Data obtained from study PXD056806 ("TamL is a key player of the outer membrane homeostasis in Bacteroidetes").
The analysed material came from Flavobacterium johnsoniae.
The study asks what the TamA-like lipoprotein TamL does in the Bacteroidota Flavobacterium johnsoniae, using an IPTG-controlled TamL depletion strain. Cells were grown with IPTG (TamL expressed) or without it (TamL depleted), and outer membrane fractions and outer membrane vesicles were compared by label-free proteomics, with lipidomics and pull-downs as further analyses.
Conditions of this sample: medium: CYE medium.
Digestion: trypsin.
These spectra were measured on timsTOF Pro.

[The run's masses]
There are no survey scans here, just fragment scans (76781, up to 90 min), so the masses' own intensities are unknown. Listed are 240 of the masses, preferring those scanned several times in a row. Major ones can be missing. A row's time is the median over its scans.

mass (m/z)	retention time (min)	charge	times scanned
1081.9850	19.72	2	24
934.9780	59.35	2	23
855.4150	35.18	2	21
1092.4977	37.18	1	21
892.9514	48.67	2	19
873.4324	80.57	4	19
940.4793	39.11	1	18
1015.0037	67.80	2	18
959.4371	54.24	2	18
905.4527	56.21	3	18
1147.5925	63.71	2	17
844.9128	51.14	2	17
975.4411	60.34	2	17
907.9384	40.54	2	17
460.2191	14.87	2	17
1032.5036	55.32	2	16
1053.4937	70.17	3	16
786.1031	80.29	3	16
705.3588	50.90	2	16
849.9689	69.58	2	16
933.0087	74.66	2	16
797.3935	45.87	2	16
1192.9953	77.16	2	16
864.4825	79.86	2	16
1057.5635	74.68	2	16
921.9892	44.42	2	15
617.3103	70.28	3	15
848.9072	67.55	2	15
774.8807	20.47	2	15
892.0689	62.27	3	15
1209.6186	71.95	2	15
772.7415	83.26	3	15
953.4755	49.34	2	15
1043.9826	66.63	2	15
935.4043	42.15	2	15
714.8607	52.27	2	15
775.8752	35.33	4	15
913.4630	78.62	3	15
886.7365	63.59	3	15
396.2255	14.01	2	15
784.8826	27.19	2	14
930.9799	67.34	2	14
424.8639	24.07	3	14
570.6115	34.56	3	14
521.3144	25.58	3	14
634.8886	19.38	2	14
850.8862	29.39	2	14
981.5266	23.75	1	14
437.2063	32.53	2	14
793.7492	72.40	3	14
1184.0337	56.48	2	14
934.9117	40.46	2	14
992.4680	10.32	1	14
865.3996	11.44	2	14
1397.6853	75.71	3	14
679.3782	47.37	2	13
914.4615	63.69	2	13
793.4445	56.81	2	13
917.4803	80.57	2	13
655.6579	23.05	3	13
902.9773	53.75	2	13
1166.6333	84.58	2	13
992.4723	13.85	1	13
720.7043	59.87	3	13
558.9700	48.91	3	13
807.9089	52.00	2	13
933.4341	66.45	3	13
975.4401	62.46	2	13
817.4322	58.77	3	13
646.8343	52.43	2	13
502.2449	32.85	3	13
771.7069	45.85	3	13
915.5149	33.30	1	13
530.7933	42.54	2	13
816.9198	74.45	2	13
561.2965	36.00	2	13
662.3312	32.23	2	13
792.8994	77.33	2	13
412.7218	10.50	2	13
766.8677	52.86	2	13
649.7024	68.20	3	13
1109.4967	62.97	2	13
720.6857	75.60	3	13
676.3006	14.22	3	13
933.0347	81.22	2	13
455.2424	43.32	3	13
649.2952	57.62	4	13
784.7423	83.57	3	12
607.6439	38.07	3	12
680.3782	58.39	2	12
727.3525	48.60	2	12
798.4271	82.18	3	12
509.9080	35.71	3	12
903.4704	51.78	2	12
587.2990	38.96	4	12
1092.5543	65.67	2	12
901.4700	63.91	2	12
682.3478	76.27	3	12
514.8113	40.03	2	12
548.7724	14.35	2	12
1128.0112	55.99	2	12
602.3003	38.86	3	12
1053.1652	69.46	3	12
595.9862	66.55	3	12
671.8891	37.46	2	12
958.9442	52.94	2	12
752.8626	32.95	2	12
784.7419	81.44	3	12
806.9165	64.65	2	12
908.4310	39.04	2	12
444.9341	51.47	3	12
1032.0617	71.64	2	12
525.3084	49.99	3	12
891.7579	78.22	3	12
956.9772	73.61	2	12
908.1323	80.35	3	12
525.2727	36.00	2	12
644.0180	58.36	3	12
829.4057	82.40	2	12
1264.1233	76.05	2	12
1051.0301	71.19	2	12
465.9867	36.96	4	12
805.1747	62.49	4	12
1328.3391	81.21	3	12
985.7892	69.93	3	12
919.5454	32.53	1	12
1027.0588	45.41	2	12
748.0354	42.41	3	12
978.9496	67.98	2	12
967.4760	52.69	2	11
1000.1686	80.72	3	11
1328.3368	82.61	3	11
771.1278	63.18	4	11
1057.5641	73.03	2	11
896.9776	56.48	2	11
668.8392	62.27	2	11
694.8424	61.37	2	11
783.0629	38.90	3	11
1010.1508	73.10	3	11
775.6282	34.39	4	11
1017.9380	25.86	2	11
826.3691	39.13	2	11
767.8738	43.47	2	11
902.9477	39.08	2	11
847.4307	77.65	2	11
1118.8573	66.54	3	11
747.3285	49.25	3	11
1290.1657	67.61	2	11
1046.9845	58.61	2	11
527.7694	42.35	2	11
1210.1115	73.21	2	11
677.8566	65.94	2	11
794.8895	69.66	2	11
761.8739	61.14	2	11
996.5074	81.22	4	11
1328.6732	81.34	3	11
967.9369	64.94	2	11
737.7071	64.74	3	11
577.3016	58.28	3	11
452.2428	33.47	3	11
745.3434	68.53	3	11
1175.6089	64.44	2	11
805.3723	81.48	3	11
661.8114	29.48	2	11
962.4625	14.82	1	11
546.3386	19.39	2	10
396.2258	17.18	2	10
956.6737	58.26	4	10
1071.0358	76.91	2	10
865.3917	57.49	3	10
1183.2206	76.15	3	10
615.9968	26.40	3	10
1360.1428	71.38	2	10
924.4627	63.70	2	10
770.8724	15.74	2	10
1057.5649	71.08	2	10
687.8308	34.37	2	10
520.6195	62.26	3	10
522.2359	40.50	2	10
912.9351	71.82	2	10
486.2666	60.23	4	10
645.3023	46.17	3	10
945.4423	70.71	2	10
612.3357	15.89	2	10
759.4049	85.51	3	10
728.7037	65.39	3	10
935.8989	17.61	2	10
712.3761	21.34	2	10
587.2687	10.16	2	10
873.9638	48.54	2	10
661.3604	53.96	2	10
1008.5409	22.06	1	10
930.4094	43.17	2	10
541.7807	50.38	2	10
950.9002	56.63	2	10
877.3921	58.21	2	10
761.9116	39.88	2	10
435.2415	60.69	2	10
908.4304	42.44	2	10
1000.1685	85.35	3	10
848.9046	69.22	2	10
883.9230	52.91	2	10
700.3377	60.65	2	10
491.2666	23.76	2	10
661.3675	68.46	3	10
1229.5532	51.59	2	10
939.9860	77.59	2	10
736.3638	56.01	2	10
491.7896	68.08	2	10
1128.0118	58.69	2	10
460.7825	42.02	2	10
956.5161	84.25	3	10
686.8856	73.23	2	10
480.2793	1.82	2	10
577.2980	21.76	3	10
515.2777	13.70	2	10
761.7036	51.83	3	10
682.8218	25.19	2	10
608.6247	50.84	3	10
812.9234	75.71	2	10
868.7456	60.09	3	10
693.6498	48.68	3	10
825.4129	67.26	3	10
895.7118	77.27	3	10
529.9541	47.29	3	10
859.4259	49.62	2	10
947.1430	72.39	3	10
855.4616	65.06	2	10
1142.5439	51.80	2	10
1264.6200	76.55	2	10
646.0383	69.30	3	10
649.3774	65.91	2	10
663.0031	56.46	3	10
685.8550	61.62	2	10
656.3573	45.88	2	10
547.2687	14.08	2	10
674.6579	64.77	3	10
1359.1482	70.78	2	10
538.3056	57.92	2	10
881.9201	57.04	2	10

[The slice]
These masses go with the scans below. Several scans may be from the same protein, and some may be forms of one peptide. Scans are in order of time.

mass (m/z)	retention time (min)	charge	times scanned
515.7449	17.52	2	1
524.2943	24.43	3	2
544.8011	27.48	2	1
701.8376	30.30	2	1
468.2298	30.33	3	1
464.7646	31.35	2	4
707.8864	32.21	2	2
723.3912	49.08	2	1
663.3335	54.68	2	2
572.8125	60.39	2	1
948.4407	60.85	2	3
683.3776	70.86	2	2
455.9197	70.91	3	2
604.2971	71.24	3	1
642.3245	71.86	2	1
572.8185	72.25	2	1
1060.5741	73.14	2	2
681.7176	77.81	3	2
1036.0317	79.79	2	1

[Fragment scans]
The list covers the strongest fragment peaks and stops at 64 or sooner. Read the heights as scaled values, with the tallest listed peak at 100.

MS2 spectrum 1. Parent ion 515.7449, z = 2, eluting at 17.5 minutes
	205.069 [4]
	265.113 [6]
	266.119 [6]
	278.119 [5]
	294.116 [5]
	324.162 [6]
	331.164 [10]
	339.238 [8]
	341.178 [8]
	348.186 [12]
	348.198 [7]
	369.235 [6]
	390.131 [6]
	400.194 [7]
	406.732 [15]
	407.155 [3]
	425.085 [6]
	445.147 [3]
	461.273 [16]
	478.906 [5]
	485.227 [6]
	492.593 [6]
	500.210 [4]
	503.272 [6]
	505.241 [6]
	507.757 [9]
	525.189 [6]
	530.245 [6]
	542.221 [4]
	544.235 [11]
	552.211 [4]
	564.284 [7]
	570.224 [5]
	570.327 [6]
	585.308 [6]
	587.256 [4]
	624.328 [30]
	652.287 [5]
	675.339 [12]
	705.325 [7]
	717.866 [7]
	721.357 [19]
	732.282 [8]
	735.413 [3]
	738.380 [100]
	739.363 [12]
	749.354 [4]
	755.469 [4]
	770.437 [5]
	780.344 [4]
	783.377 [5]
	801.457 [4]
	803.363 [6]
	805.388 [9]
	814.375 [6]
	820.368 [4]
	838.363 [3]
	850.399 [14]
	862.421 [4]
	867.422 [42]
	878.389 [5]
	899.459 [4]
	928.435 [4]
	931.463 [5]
Candidate: YENYINSK
Chance of being right: 0.99
Lower-ranked matches: none found
Protein: UDP-N-acetylmuramoylalanine--D-glutamate ligase (murD, A5FIY1)
What each peak is: 331.164 [y3-NH3]; 348.186 [y3]; 390.131 [b3-NH3]; 407.155 [b3]; 461.273 [y4]; 505.241 [internal-NYIN]; 552.211 [b4-H2O]; 570.224 [b4]; 624.328 [y5]; 721.357 [y6-NH3]; 738.380 [y6]; 850.399 [y7-NH3]; 867.422 [y7]

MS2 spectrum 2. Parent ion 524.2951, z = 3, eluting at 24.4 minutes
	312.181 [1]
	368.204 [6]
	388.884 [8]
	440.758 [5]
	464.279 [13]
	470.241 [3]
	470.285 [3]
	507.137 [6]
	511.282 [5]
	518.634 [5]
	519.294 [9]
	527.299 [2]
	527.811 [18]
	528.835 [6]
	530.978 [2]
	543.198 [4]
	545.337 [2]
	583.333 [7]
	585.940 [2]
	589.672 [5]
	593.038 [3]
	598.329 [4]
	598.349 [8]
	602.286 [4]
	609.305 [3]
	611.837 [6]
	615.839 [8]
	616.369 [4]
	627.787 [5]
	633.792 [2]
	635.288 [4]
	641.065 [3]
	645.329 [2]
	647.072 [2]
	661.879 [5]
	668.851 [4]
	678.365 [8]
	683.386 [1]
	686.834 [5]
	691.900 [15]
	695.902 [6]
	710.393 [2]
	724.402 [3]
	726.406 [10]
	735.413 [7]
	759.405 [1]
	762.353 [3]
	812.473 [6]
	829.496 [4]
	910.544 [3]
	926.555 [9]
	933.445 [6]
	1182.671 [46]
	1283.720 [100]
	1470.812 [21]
Candidate: TSVTQQPTIAVNRR
Chance of being right: 0.99
Lower-ranked matches: none found
Protein: Hydrophobic/amphiphilic exporter-1, HAE1 family/multidrug efflux pump (SAMN05444388_11042, A0A1M5SLD0)
What each peak is: 519.294 [y9-NH3++]; 527.811 [y9++]; 598.349 [y5-NH3]; 683.386 [y12-NH3++]; 691.900 [y12++]; 726.406 [y13-H2O++]; 735.413 [y13++]; 812.473 [y7-NH3]; 829.496 [y7]; 926.555 [y8]; 1182.671 [y10]; 1283.720 [y11]

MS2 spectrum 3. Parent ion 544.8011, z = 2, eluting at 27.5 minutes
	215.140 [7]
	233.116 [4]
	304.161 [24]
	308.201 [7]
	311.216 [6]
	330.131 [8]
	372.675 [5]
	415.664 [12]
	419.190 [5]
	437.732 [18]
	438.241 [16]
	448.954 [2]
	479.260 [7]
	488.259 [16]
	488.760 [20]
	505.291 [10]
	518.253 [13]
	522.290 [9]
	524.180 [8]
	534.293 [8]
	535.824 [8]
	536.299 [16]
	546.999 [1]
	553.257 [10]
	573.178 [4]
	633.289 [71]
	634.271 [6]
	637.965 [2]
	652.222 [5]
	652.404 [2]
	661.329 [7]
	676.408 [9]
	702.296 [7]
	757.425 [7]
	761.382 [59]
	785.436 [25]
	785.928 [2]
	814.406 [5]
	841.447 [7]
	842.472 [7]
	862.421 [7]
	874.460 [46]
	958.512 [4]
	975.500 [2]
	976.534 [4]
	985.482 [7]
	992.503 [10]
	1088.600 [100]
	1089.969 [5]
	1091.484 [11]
Candidate: LTLKDVDER
Chance of being right: 0.99
Lower-ranked matches: none found
Protein: Hydrophobic/amphiphilic exporter-1, HAE1 family/multidrug efflux pump (SAMN05444388_11042, A0A1M5SLD0)
What each peak is: 215.140 [b2]; 304.161 [y2]; 330.131 [internal-DVD]; 372.675 [y6-NH3++]; 419.190 [y3]; 437.732 [y7++]; 479.260 [y8-H2O++]; 488.259 [y8++]; 518.253 [y4]; 633.289 [y5]; 652.404 [b6-H2O]; 761.382 [y6]; 785.436 [b7]; 874.460 [y7]; 975.500 [y8]

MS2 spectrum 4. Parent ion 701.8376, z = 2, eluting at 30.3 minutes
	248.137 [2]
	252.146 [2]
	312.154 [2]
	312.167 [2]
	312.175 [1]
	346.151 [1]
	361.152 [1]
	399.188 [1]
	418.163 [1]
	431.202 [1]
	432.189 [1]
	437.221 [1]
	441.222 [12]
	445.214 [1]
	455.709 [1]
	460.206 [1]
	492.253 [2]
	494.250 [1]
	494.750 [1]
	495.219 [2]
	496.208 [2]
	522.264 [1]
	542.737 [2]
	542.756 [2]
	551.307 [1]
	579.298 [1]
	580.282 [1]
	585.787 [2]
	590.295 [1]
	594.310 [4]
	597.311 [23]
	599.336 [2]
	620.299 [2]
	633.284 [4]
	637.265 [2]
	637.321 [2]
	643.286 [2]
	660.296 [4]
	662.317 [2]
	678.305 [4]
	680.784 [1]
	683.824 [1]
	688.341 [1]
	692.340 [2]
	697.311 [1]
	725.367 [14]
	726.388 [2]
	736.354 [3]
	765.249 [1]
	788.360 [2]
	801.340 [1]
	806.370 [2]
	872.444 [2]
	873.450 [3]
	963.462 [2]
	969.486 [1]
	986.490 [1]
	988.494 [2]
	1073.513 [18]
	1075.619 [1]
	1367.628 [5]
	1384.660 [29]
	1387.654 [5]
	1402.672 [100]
Candidate: ESLSNFQGVEHR
Chance of being right: 0.99
Lower-ranked matches: none found
Protein: UDP-N-acetylmuramoylalanine--D-glutamate ligase (murD, A5FIY1)
What each peak is: 312.154 [b3-H2O]; 312.175 [y2]; 399.188 [b4-H2O]; 441.222 [y3]; 579.298 [y5-H2O]; 580.282 [y5-NH3]; 597.311 [y5]; 637.321 [y11++]; 660.296 [b6-H2O]; 678.305 [b6]; 725.367 [y6]; 788.360 [b7-H2O]; 806.370 [b7]; 872.444 [y7]; 986.490 [y8]; 1073.513 [y9]; 1402.672 [parent]

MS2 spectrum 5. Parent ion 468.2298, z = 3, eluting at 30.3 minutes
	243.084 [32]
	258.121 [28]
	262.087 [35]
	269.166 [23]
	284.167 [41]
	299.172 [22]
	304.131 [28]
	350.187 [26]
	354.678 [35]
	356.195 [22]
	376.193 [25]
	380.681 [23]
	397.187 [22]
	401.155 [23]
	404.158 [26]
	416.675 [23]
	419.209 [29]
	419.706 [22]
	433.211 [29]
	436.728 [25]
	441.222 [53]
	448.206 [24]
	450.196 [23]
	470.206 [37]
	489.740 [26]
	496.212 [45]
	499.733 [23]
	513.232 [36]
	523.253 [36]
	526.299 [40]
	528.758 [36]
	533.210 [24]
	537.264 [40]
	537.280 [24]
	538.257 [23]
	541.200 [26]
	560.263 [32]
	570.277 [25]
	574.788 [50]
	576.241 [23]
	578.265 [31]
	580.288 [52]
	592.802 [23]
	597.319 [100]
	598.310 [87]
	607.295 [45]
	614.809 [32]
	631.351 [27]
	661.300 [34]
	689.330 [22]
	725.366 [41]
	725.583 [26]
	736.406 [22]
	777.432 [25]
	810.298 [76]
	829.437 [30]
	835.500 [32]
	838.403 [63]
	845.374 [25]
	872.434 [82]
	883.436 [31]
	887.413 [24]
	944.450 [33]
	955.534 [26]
Same neutral mass as scan 4, at another charge and at about the same time. The peaks in common include scan 4's y3, y5, y6 and y7.
Candidate: ESLSNFQGVEHR
Chance of being right: 0.90
Lower-ranked matches: none found
Protein: UDP-N-acetylmuramoylalanine--D-glutamate ligase (murD, A5FIY1)
What each peak is: 354.678 [y6-NH3++]; 436.728 [y7++]; 441.222 [y3]; 513.232 [b5-H2O]; 523.253 [y4-NH3]; 528.758 [y9-NH3++]; 537.264 [y9++]; 580.288 [y5-NH3]; 597.319 [y5]; 725.366 [y6]; 845.374 [b8-H2O]; 872.434 [y7]; 944.450 [b9-H2O]

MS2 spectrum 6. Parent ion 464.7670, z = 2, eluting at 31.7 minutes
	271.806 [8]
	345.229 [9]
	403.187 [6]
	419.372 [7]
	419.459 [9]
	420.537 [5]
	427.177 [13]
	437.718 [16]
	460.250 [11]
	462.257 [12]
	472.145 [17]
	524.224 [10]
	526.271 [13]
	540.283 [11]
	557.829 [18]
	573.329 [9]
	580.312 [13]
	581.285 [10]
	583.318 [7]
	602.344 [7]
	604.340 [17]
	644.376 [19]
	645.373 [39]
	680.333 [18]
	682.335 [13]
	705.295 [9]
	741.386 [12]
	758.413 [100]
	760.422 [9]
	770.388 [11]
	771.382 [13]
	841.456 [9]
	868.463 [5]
Candidate: AVNAIDGIR
Chance of being right: 0.99
Lower-ranked matches: none found
Protein: Hydrophobic/amphiphilic exporter-1, HAE1 family/multidrug efflux pump (SAMN05444388_11042, A0A1M5SLD0)
What each peak is: 345.229 [y3]; 460.250 [y4]; 573.329 [y5]; 644.376 [y6]; 741.386 [y7-NH3]; 758.413 [y7]

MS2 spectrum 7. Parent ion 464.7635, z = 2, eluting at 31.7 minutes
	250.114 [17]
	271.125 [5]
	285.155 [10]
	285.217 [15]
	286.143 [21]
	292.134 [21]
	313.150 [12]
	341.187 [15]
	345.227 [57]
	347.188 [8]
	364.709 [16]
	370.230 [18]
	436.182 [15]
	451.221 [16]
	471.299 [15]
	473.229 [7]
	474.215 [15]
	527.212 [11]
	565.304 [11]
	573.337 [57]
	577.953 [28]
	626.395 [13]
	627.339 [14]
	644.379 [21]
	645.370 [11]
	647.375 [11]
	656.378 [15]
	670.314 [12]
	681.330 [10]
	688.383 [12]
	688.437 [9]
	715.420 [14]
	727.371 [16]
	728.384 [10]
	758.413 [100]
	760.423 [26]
The same precursor as scan 6 and at about the same time. Shared peaks include that scan's y3, y5, y6 and y7.
Candidate: AVNAIDGIR
Chance of being right: 0.98
Lower-ranked matches: none found
Protein: Hydrophobic/amphiphilic exporter-1, HAE1 family/multidrug efflux pump (SAMN05444388_11042, A0A1M5SLD0)
What each peak is: 285.155 [b3]; 286.143 [internal-IDG]; 345.227 [y3]; 573.337 [y5]; 627.339 [y6-NH3]; 644.379 [y6]; 758.413 [y7]

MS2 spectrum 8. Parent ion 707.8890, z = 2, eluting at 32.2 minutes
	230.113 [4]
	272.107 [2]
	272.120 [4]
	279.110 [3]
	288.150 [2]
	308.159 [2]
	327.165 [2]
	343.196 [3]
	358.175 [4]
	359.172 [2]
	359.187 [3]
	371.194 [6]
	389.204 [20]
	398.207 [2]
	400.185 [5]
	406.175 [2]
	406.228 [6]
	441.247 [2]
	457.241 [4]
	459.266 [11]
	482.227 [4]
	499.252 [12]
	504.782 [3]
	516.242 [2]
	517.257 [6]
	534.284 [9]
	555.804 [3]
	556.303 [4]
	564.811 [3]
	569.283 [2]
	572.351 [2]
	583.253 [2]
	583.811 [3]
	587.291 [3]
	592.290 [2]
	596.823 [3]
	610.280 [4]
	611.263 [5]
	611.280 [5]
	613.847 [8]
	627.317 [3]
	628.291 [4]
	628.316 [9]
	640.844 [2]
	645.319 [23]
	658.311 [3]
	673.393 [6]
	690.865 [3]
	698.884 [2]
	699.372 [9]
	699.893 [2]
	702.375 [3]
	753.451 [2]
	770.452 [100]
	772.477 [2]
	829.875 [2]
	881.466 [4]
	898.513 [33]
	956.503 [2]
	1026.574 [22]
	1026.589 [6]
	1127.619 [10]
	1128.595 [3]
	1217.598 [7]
Against scan 2, this peptide measures about 156.10 Da lighter. Moved by the same mass, divided by the ion's charge: scan 2's y7 to 673.393 (y6 here), y8 to 770.452 (y7 here), y10 to 1026.574 (y9 here), y11 to 1127.619 (y10 here), y12++ to 613.847 (y11++ here).
Candidate: TSVTQQPTIAVNR
Chance of being right: 0.99
Lower-ranked matches: none found
Protein: Hydrophobic/amphiphilic exporter-1, HAE1 family/multidrug efflux pump (SAMN05444388_11042, A0A1M5SLD0)
What each peak is: 230.113 [internal-TQ]; 327.165 [internal-QPT]; 358.175 [internal-TQQ]; 371.194 [b4-H2O]; 389.204 [b4]; 441.247 [y8-NH3++]; 457.241 [internal-VTQQ]; 459.266 [y4]; 499.252 [b5-H2O]; 504.782 [y9-H2O++]; 517.257 [b5]; 555.804 [y10-NH3++]; 572.351 [y5]; 613.847 [y11++]; 627.317 [b6-H2O]; 628.291 [b6-NH3]; 645.319 [b6]; 673.393 [y6]; 698.884 [parent-H2O++]; 699.372 [parent-NH3++]; 770.452 [y7]; 898.513 [y8]; 956.503 [b9]; 1026.574 [y9]; 1127.619 [y10]

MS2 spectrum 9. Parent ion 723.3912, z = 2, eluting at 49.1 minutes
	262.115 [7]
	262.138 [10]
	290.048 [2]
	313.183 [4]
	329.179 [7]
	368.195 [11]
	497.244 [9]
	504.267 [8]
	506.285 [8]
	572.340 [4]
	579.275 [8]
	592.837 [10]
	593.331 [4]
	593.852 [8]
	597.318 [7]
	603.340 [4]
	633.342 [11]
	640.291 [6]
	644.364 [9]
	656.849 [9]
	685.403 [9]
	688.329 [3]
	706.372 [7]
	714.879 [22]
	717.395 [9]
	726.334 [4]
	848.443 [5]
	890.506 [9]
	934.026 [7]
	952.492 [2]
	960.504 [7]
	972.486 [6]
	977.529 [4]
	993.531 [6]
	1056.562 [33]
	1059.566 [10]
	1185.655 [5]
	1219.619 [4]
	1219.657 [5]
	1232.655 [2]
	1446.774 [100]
Candidate: FNKPEINVTIDR
Chance of being right: 0.75
Lower-ranked matches: something unlisted (prob. 0.25)
Protein: Hydrophobic/amphiphilic exporter-1, HAE1 family/multidrug efflux pump (SAMN05444388_11042, A0A1M5SLD0), if the peptide is right
What each peak is: 262.115 [b2]; 504.267 [y4]; 592.837 [y10++]; 603.340 [y5]; 714.879 [parent-NH3++]; 717.395 [y6]; 1056.562 [y9]

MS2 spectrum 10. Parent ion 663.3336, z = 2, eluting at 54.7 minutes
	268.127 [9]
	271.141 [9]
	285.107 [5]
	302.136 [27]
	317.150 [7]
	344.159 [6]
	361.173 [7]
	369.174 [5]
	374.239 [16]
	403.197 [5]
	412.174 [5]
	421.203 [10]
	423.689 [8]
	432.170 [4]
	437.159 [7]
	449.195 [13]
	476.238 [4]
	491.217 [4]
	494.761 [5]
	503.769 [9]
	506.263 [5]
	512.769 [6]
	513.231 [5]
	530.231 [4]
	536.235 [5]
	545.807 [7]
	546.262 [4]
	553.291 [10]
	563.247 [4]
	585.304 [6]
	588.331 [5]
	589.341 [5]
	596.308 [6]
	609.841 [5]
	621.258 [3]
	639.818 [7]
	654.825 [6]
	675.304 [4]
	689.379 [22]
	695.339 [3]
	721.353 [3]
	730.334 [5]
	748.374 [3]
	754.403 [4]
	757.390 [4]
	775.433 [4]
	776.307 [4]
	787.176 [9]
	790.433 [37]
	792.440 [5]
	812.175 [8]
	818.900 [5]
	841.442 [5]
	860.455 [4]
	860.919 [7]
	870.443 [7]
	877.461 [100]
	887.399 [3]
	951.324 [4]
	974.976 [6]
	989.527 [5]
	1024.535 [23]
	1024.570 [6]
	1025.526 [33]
Candidate: SDVFSTTDVNLK
Chance of being right: 0.99
Lower-ranked matches: none found
Protein: Hydrophobic/amphiphilic exporter-1, HAE1 family/multidrug efflux pump (SAMN05444388_11042, A0A1M5SLD0)
What each peak is: 302.136 [b3]; 374.239 [y3]; 449.195 [b4]; 503.769 [y9-H2O++]; 512.769 [y9++]; 536.235 [b5]; 553.291 [y10-H2O++]; 588.331 [y5]; 654.825 [parent-NH3++]; 689.379 [y6]; 790.433 [y7]; 877.461 [y8]; 1024.535 [y9]

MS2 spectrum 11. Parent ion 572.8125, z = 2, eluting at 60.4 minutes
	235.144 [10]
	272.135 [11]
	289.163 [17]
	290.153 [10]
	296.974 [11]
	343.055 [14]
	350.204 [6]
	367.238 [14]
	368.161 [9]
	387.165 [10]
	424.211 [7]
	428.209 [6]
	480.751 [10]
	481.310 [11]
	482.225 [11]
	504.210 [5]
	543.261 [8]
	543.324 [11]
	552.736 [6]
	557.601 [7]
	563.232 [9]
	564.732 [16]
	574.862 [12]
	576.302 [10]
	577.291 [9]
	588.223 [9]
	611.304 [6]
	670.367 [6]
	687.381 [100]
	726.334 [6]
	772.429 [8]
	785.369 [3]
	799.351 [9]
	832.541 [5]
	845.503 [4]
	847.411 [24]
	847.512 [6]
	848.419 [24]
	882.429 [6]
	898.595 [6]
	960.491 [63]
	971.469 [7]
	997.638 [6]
Candidate: AIIC(cam)LGIDNR
Chance of being right: 0.90
Lower-ranked matches: none found
Protein: UDP-N-acetylmuramoylalanine--D-glutamate ligase (murD, A5FIY1)
What each peak is: 272.135 [y2-NH3]; 289.163 [y2]; 387.165 [y3-NH3]; 424.211 [y7++]; 480.751 [y8++]; 687.381 [y6]; 847.411 [y7]; 848.419 [y7 iso1]; 960.491 [y8]

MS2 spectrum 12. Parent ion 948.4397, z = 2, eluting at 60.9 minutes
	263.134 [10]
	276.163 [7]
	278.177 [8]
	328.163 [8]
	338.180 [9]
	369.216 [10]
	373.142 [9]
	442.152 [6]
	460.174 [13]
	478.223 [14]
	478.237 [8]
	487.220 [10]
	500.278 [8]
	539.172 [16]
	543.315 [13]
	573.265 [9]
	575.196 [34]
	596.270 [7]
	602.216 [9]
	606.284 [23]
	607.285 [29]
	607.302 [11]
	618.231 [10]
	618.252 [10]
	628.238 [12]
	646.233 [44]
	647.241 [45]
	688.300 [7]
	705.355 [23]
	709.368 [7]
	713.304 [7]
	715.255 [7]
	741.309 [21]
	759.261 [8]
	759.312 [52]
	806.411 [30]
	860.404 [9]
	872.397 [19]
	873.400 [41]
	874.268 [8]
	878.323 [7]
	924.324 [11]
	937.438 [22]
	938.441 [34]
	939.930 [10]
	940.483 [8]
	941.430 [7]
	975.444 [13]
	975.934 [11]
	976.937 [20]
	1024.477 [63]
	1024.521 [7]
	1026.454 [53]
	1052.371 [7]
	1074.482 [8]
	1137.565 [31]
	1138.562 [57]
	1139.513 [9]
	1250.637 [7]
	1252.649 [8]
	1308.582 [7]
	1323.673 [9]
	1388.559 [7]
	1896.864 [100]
Candidate: ADADSDAIISMTVQSDTR
Chance of being right: 0.99
Lower-ranked matches: none found
Protein: Hydrophobic/amphiphilic exporter-1, HAE1 family/multidrug efflux pump (SAMN05444388_11042, A0A1M5SLD0)
What each peak is: 276.163 [y2]; 373.142 [b4]; 442.152 [b5-H2O]; 460.174 [b5]; 478.223 [y4]; 575.196 [b6]; 606.284 [y5]; 646.233 [b7]; 705.355 [y6]; 741.309 [b8-H2O]; 759.312 [b8]; 806.411 [y7]; 872.397 [b9]; 937.438 [y8]; 939.930 [parent-NH3++]; 941.430 [b10-H2O]; 1024.477 [y9]; 1137.565 [y10]; 1250.637 [y11]

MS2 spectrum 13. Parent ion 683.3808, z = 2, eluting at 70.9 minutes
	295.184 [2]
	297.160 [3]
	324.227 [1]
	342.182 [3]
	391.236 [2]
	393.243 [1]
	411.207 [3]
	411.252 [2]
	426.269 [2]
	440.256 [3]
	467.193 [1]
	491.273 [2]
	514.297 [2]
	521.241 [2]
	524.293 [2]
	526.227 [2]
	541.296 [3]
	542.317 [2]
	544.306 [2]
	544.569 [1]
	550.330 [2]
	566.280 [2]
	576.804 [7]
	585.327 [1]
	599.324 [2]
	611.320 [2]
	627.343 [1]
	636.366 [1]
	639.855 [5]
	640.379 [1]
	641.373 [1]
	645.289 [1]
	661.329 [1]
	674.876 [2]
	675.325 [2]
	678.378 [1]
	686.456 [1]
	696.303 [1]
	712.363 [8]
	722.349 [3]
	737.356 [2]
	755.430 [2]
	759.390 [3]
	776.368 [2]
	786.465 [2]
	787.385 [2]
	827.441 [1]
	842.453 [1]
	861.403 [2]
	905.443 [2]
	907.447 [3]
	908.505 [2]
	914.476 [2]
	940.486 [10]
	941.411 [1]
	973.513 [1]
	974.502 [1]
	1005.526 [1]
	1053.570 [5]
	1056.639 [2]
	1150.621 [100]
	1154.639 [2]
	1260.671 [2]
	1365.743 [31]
Candidate: SKPLDLTSMFVK
Chance of being right: 0.99
Lower-ranked matches: none found
Protein: Hydrophobic/amphiphilic exporter-1, HAE1 family/multidrug efflux pump (SAMN05444388_11042, A0A1M5SLD0)
What each peak is: 393.243 [y3]; 426.269 [b4]; 467.193 [internal-TSMF]; 524.293 [y4]; 541.296 [b5]; 611.320 [y5]; 636.366 [b6-H2O]; 639.855 [y11++]; 712.363 [y6]; 755.430 [b7]; 842.453 [b8]; 940.486 [y8]; 973.513 [b9]; 1053.570 [y9]; 1150.621 [y10]; 1365.743 [parent]

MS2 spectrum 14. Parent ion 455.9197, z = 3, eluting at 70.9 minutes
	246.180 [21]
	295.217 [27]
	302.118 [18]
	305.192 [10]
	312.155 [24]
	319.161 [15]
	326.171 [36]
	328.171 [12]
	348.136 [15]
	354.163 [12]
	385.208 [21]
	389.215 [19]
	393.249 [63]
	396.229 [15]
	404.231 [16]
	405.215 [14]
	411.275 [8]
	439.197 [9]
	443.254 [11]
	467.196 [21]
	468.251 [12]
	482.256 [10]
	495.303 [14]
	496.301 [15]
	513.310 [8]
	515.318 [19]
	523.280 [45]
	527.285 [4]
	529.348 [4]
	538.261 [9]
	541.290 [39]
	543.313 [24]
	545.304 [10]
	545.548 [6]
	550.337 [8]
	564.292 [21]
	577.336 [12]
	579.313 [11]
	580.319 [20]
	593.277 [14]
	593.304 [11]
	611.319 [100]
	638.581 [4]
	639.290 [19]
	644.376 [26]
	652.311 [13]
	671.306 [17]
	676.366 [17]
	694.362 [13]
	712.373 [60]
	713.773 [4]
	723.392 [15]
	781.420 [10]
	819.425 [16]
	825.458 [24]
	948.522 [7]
The same neutral mass as scan 13, in a different charge state and at about the same time. Shared peaks include that scan's b5, y3, y5 and y6.
Candidate: SKPLDLTSMFVK
Chance of being right: 0.99
Lower-ranked matches: none found
Protein: Hydrophobic/amphiphilic exporter-1, HAE1 family/multidrug efflux pump (SAMN05444388_11042, A0A1M5SLD0)
What each peak is: 246.180 [y2]; 326.171 [internal-PLD]; 393.249 [y3]; 404.231 [y7-H2O++]; 467.196 [internal-TSMF]; 523.280 [b5-H2O]; 527.285 [y9++]; 541.290 [b5]; 593.304 [y5-H2O]; 611.319 [y5]; 694.362 [y6-H2O]; 712.373 [y6]; 825.458 [y7]

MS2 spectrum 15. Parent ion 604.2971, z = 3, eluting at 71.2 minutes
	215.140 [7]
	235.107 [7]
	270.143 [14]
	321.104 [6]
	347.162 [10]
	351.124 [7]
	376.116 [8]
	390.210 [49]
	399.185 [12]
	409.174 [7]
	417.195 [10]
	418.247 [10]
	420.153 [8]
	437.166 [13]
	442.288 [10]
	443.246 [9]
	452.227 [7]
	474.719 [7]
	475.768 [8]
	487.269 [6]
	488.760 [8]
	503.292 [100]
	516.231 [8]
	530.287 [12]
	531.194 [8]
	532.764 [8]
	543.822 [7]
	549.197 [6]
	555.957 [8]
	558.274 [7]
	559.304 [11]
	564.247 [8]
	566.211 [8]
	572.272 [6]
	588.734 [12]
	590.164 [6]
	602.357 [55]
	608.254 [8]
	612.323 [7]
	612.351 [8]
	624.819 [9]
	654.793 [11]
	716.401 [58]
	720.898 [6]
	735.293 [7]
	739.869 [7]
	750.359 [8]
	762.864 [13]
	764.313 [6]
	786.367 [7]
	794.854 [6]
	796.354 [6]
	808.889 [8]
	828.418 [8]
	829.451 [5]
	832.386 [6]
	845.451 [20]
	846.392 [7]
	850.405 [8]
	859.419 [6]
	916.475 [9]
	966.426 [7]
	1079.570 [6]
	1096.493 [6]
Candidate: SSLELSDYAENVISQR
Chance of being right: 0.99
Lower-ranked matches: none found
Protein: Hydrophobic/amphiphilic exporter-1, HAE1 family/multidrug efflux pump (SAMN05444388_11042, A0A1M5SLD0)
What each peak is: 235.107 [internal-YA]; 270.143 [b3-H2O]; 390.210 [y3]; 399.185 [b4-H2O]; 417.195 [b4]; 437.166 [internal-SDYA]; 443.246 [internal-SLEL]; 503.292 [y4]; 530.287 [b5]; 602.357 [y5]; 716.401 [y6]; 828.418 [y7-NH3]; 845.451 [y7]; 916.475 [y8]; 966.426 [b9]; 1079.570 [y9]

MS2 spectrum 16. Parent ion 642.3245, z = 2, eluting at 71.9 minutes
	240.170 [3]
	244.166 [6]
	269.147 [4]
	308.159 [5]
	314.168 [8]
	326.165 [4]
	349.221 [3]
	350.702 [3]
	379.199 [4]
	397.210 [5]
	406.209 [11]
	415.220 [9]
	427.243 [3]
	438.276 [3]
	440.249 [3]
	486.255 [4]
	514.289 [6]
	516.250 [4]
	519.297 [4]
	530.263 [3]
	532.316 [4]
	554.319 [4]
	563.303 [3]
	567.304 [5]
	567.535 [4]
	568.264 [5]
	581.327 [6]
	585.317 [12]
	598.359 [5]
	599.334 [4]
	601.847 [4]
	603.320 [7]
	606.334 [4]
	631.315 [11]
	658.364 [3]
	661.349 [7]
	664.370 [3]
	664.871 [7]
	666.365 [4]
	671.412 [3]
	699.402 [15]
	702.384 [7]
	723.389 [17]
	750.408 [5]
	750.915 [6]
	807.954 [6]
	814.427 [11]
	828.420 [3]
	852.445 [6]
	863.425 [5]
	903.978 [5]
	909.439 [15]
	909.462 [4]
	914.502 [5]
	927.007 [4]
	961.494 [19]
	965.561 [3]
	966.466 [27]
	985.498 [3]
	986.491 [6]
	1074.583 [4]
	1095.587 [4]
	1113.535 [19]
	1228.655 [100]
Candidate: GLFGGEGFIMQK
Chance of being right: 0.99
Lower-ranked matches: none found
Protein: TIGR00266 family protein (SAMN05444388_109124, A0A1M5S5J6)
What each peak is: 406.209 [y3]; 519.297 [y4]; 666.365 [y5]; 723.389 [y6]; 852.445 [y7]; 909.439 [y8]; 966.466 [y9]; 1113.535 [y10]
Apparently also in the isolation window: IAELTAVPGIFDTPEKPK (3+, m/z 642.69): 244.166 [y2]; 314.168 [b3]; 598.359 [y5]; 699.402 [y6]; 814.427 [y7]; 961.494 [y8]; 965.561 [b10]; 1074.583 [y9]; 1228.655 [y11]

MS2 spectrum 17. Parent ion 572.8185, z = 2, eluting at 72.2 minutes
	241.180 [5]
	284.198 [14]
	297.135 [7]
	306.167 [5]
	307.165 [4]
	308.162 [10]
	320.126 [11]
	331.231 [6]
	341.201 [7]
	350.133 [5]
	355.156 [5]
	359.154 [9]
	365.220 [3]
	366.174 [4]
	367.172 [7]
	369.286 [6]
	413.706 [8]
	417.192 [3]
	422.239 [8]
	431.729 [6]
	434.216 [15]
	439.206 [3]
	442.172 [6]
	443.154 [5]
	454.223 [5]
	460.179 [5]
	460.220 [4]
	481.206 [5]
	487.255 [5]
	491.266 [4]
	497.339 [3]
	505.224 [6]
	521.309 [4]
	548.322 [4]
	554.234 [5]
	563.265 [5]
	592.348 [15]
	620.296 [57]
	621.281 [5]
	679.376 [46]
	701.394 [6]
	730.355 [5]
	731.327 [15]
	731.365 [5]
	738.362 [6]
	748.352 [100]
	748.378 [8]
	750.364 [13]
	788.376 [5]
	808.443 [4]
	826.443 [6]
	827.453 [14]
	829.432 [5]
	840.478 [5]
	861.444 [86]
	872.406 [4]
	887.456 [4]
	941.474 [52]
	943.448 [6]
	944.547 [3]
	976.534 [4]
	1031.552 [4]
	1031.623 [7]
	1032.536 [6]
Candidate: LGLIQWQMR
Chance of being right: 0.99
Lower-ranked matches: none found
Protein: Predicted amidohydrolase (SAMN05444388_10864, A0A1M5R9G8)
What each peak is: 284.198 [b3]; 366.174 [y5-NH3++]; 417.192 [y3-NH3]; 434.216 [y3]; 620.296 [y4]; 731.327 [y5-NH3]; 748.352 [y5]; 861.444 [y6]; 1031.552 [y8]
Apparently also in the isolation window: GFDFSAVGAFK (2+, m/z 573.28): 320.126 [b3]; 365.220 [y3]; 422.239 [y4]; 521.309 [y5]; 592.348 [y6]; 679.376 [y7]; 826.443 [y8]; 941.474 [y9]

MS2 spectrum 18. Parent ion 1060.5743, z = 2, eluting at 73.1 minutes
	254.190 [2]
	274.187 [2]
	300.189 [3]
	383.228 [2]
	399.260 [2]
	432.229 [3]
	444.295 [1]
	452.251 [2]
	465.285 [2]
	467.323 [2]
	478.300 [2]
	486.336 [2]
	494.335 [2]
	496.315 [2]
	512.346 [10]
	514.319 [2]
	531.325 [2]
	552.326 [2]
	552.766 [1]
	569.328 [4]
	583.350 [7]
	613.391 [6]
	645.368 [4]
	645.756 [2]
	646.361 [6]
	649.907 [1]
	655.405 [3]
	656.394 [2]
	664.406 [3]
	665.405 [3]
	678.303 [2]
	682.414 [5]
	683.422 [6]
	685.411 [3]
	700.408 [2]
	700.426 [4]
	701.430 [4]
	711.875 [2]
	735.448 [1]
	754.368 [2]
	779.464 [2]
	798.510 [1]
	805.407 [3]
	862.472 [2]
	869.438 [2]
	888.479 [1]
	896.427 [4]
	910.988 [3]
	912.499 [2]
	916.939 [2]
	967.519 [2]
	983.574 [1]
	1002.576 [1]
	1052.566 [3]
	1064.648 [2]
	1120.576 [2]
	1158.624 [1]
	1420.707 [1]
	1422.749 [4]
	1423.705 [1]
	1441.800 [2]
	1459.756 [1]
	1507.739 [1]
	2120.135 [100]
Candidate: VSLVITSPGFSSNSVNSGLVR
Chance of being right: 0.99
Lower-ranked matches: none found
Protein: Hydrophobic/amphiphilic exporter-1, HAE1 family/multidrug efflux pump (SAMN05444388_11042, A0A1M5SLD0)
What each peak is: 274.187 [y2]; 300.189 [b3]; 399.260 [b4]; 444.295 [y4]; 494.335 [b5-H2O]; 512.346 [b5]; 531.325 [y5]; 613.391 [b6]; 645.368 [y6]; 682.414 [b7-H2O]; 700.426 [b7]; 754.368 [y15++]; 779.464 [b8-H2O]; 910.988 [y18++]; 967.519 [y19++]; 983.574 [b10-H2O]; 1420.707 [y14]; 1507.739 [y15]; 2120.135 [parent]

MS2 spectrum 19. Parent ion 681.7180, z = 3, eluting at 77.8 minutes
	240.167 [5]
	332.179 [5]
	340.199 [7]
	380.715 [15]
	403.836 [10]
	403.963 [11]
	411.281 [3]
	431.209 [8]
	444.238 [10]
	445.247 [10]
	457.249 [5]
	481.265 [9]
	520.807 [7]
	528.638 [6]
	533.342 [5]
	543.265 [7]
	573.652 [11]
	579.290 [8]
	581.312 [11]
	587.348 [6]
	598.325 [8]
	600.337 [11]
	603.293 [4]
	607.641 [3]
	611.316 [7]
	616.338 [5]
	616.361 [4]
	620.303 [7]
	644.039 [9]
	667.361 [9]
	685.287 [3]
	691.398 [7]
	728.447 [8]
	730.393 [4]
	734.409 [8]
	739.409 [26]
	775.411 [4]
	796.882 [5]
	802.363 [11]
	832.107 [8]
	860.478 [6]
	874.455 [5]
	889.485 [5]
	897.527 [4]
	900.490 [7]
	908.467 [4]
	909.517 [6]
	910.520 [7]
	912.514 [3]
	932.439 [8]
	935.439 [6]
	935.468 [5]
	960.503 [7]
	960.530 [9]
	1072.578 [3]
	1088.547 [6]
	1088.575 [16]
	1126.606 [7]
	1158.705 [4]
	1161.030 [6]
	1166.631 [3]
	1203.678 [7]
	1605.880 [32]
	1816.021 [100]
Candidate: GGLPIQYIIQAPNFDKLR
Chance of being right: 0.90
Lower-ranked matches: none found
Protein: Hydrophobic/amphiphilic exporter-1, HAE1 family/multidrug efflux pump (SAMN05444388_11042, A0A1M5SLD0)
What each peak is: 445.247 [y7++]; 730.393 [y12-H2O++]; 739.409 [y12++]; 775.411 [y6-NH3]; 889.485 [y7]; 960.530 [y8]; 1088.575 [y9]; 1605.880 [y13]; 1816.021 [y15]

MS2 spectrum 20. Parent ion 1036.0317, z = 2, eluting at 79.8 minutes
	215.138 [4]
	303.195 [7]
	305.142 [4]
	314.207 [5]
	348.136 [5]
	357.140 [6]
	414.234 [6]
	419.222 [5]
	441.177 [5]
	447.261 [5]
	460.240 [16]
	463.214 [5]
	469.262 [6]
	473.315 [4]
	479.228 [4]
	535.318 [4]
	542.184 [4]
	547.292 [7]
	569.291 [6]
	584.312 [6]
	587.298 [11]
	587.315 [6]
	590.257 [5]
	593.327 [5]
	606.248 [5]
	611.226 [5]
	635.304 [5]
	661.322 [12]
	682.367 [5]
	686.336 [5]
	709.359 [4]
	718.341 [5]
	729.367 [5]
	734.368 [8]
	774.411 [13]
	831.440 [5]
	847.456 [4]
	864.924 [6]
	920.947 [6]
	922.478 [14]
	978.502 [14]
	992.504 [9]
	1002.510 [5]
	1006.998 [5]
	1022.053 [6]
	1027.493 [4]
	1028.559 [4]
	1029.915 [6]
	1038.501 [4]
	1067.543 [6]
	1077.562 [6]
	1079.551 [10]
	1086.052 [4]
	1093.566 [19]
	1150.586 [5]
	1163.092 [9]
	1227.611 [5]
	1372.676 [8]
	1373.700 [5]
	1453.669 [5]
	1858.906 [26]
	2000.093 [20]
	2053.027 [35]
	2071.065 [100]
Candidate: VLTGESLFMTAFLNQGNTK
Chance of being right: 0.99
Lower-ranked matches: none found
Protein: TIGR00266 family protein (SAMN05444388_109124, A0A1M5S5J6)
What each peak is: 314.207 [b3]; 419.222 [y4]; 547.292 [y5]; 569.291 [b6-H2O]; 587.298 [b6]; 661.322 [y6]; 682.367 [b7-H2O]; 686.336 [y12++]; 734.368 [y13-NH3++]; 774.411 [y7]; 847.456 [b8]; 920.947 [y17-H2O++]; 978.502 [b9]; 992.504 [y9]; 1079.551 [b10]; 1093.566 [y10]; 1150.586 [b11]; 1858.906 [y17]; 2071.065 [parent]

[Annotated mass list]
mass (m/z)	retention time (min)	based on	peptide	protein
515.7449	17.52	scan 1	YENYINSK	murD
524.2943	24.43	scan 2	TSVTQQPTIAVNRR	Hydrophobic/amphiphilic exporter-1, HAE1 family/multidrug efflux pump (A0A1M5SLD0)
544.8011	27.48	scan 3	LTLKDVDER	Hydrophobic/amphiphilic exporter-1, HAE1 family/multidrug efflux pump (A0A1M5SLD0)
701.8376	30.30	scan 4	ESLSNFQGVEHR	murD
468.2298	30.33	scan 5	ESLSNFQGVEHR	murD
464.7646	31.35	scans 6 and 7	AVNAIDGIR	Hydrophobic/amphiphilic exporter-1, HAE1 family/multidrug efflux pump (A0A1M5SLD0)
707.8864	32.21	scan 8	TSVTQQPTIAVNR	Hydrophobic/amphiphilic exporter-1, HAE1 family/multidrug efflux pump (A0A1M5SLD0)
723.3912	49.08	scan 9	FNKPEINVTIDR (uncertain)	Hydrophobic/amphiphilic exporter-1, HAE1 family/multidrug efflux pump (A0A1M5SLD0), if the peptide is right
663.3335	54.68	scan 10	SDVFSTTDVNLK	Hydrophobic/amphiphilic exporter-1, HAE1 family/multidrug efflux pump (A0A1M5SLD0)
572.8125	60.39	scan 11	AIIC(cam)LGIDNR	murD
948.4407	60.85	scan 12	ADADSDAIISMTVQSDTR	Hydrophobic/amphiphilic exporter-1, HAE1 family/multidrug efflux pump (A0A1M5SLD0)
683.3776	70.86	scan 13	SKPLDLTSMFVK	Hydrophobic/amphiphilic exporter-1, HAE1 family/multidrug efflux pump (A0A1M5SLD0)
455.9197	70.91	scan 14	SKPLDLTSMFVK	Hydrophobic/amphiphilic exporter-1, HAE1 family/multidrug efflux pump (A0A1M5SLD0)
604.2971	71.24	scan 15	SSLELSDYAENVISQR	Hydrophobic/amphiphilic exporter-1, HAE1 family/multidrug efflux pump (A0A1M5SLD0)
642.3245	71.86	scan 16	GLFGGEGFIMQK	TIGR00266 family protein (A0A1M5S5J6)
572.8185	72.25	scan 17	LGLIQWQMR	Predicted amidohydrolase (A0A1M5R9G8)
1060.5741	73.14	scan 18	VSLVITSPGFSSNSVNSGLVR	Hydrophobic/amphiphilic exporter-1, HAE1 family/multidrug efflux pump (A0A1M5SLD0)
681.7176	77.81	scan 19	GGLPIQYIIQAPNFDKLR	Hydrophobic/amphiphilic exporter-1, HAE1 family/multidrug efflux pump (A0A1M5SLD0)
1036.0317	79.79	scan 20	VLTGESLFMTAFLNQGNTK	TIGR00266 family protein (A0A1M5S5J6)

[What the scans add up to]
- Scans 1, 4, 5 and 11: 3 peptides of UDP-N-acetylmuramoylalanine--D-glutamate ligase (murD, A5FIY1). These scans cover residues 189-196, 297-308 and 369-378 of its 443 residues.
- Scans 2, 3, 6, 7, 8, 10, 12, 13, 14, 15, 18 and 19: 10 peptides of Hydrophobic/amphiphilic exporter-1, HAE1 family/multidrug efflux pump (SAMN05444388_11042, A0A1M5SLD0). These scans cover residues 70-78, 132-165, 595-624, 647-678, 691-702 and 762-773 of its 1032 residues. Scan 9 may belong here too.
- Scans 16 and 20: 2 peptides of TIGR00266 family protein (SAMN05444388_109124, A0A1M5S5J6). These scans cover residues 70-88 and 140-151 of its 267 residues.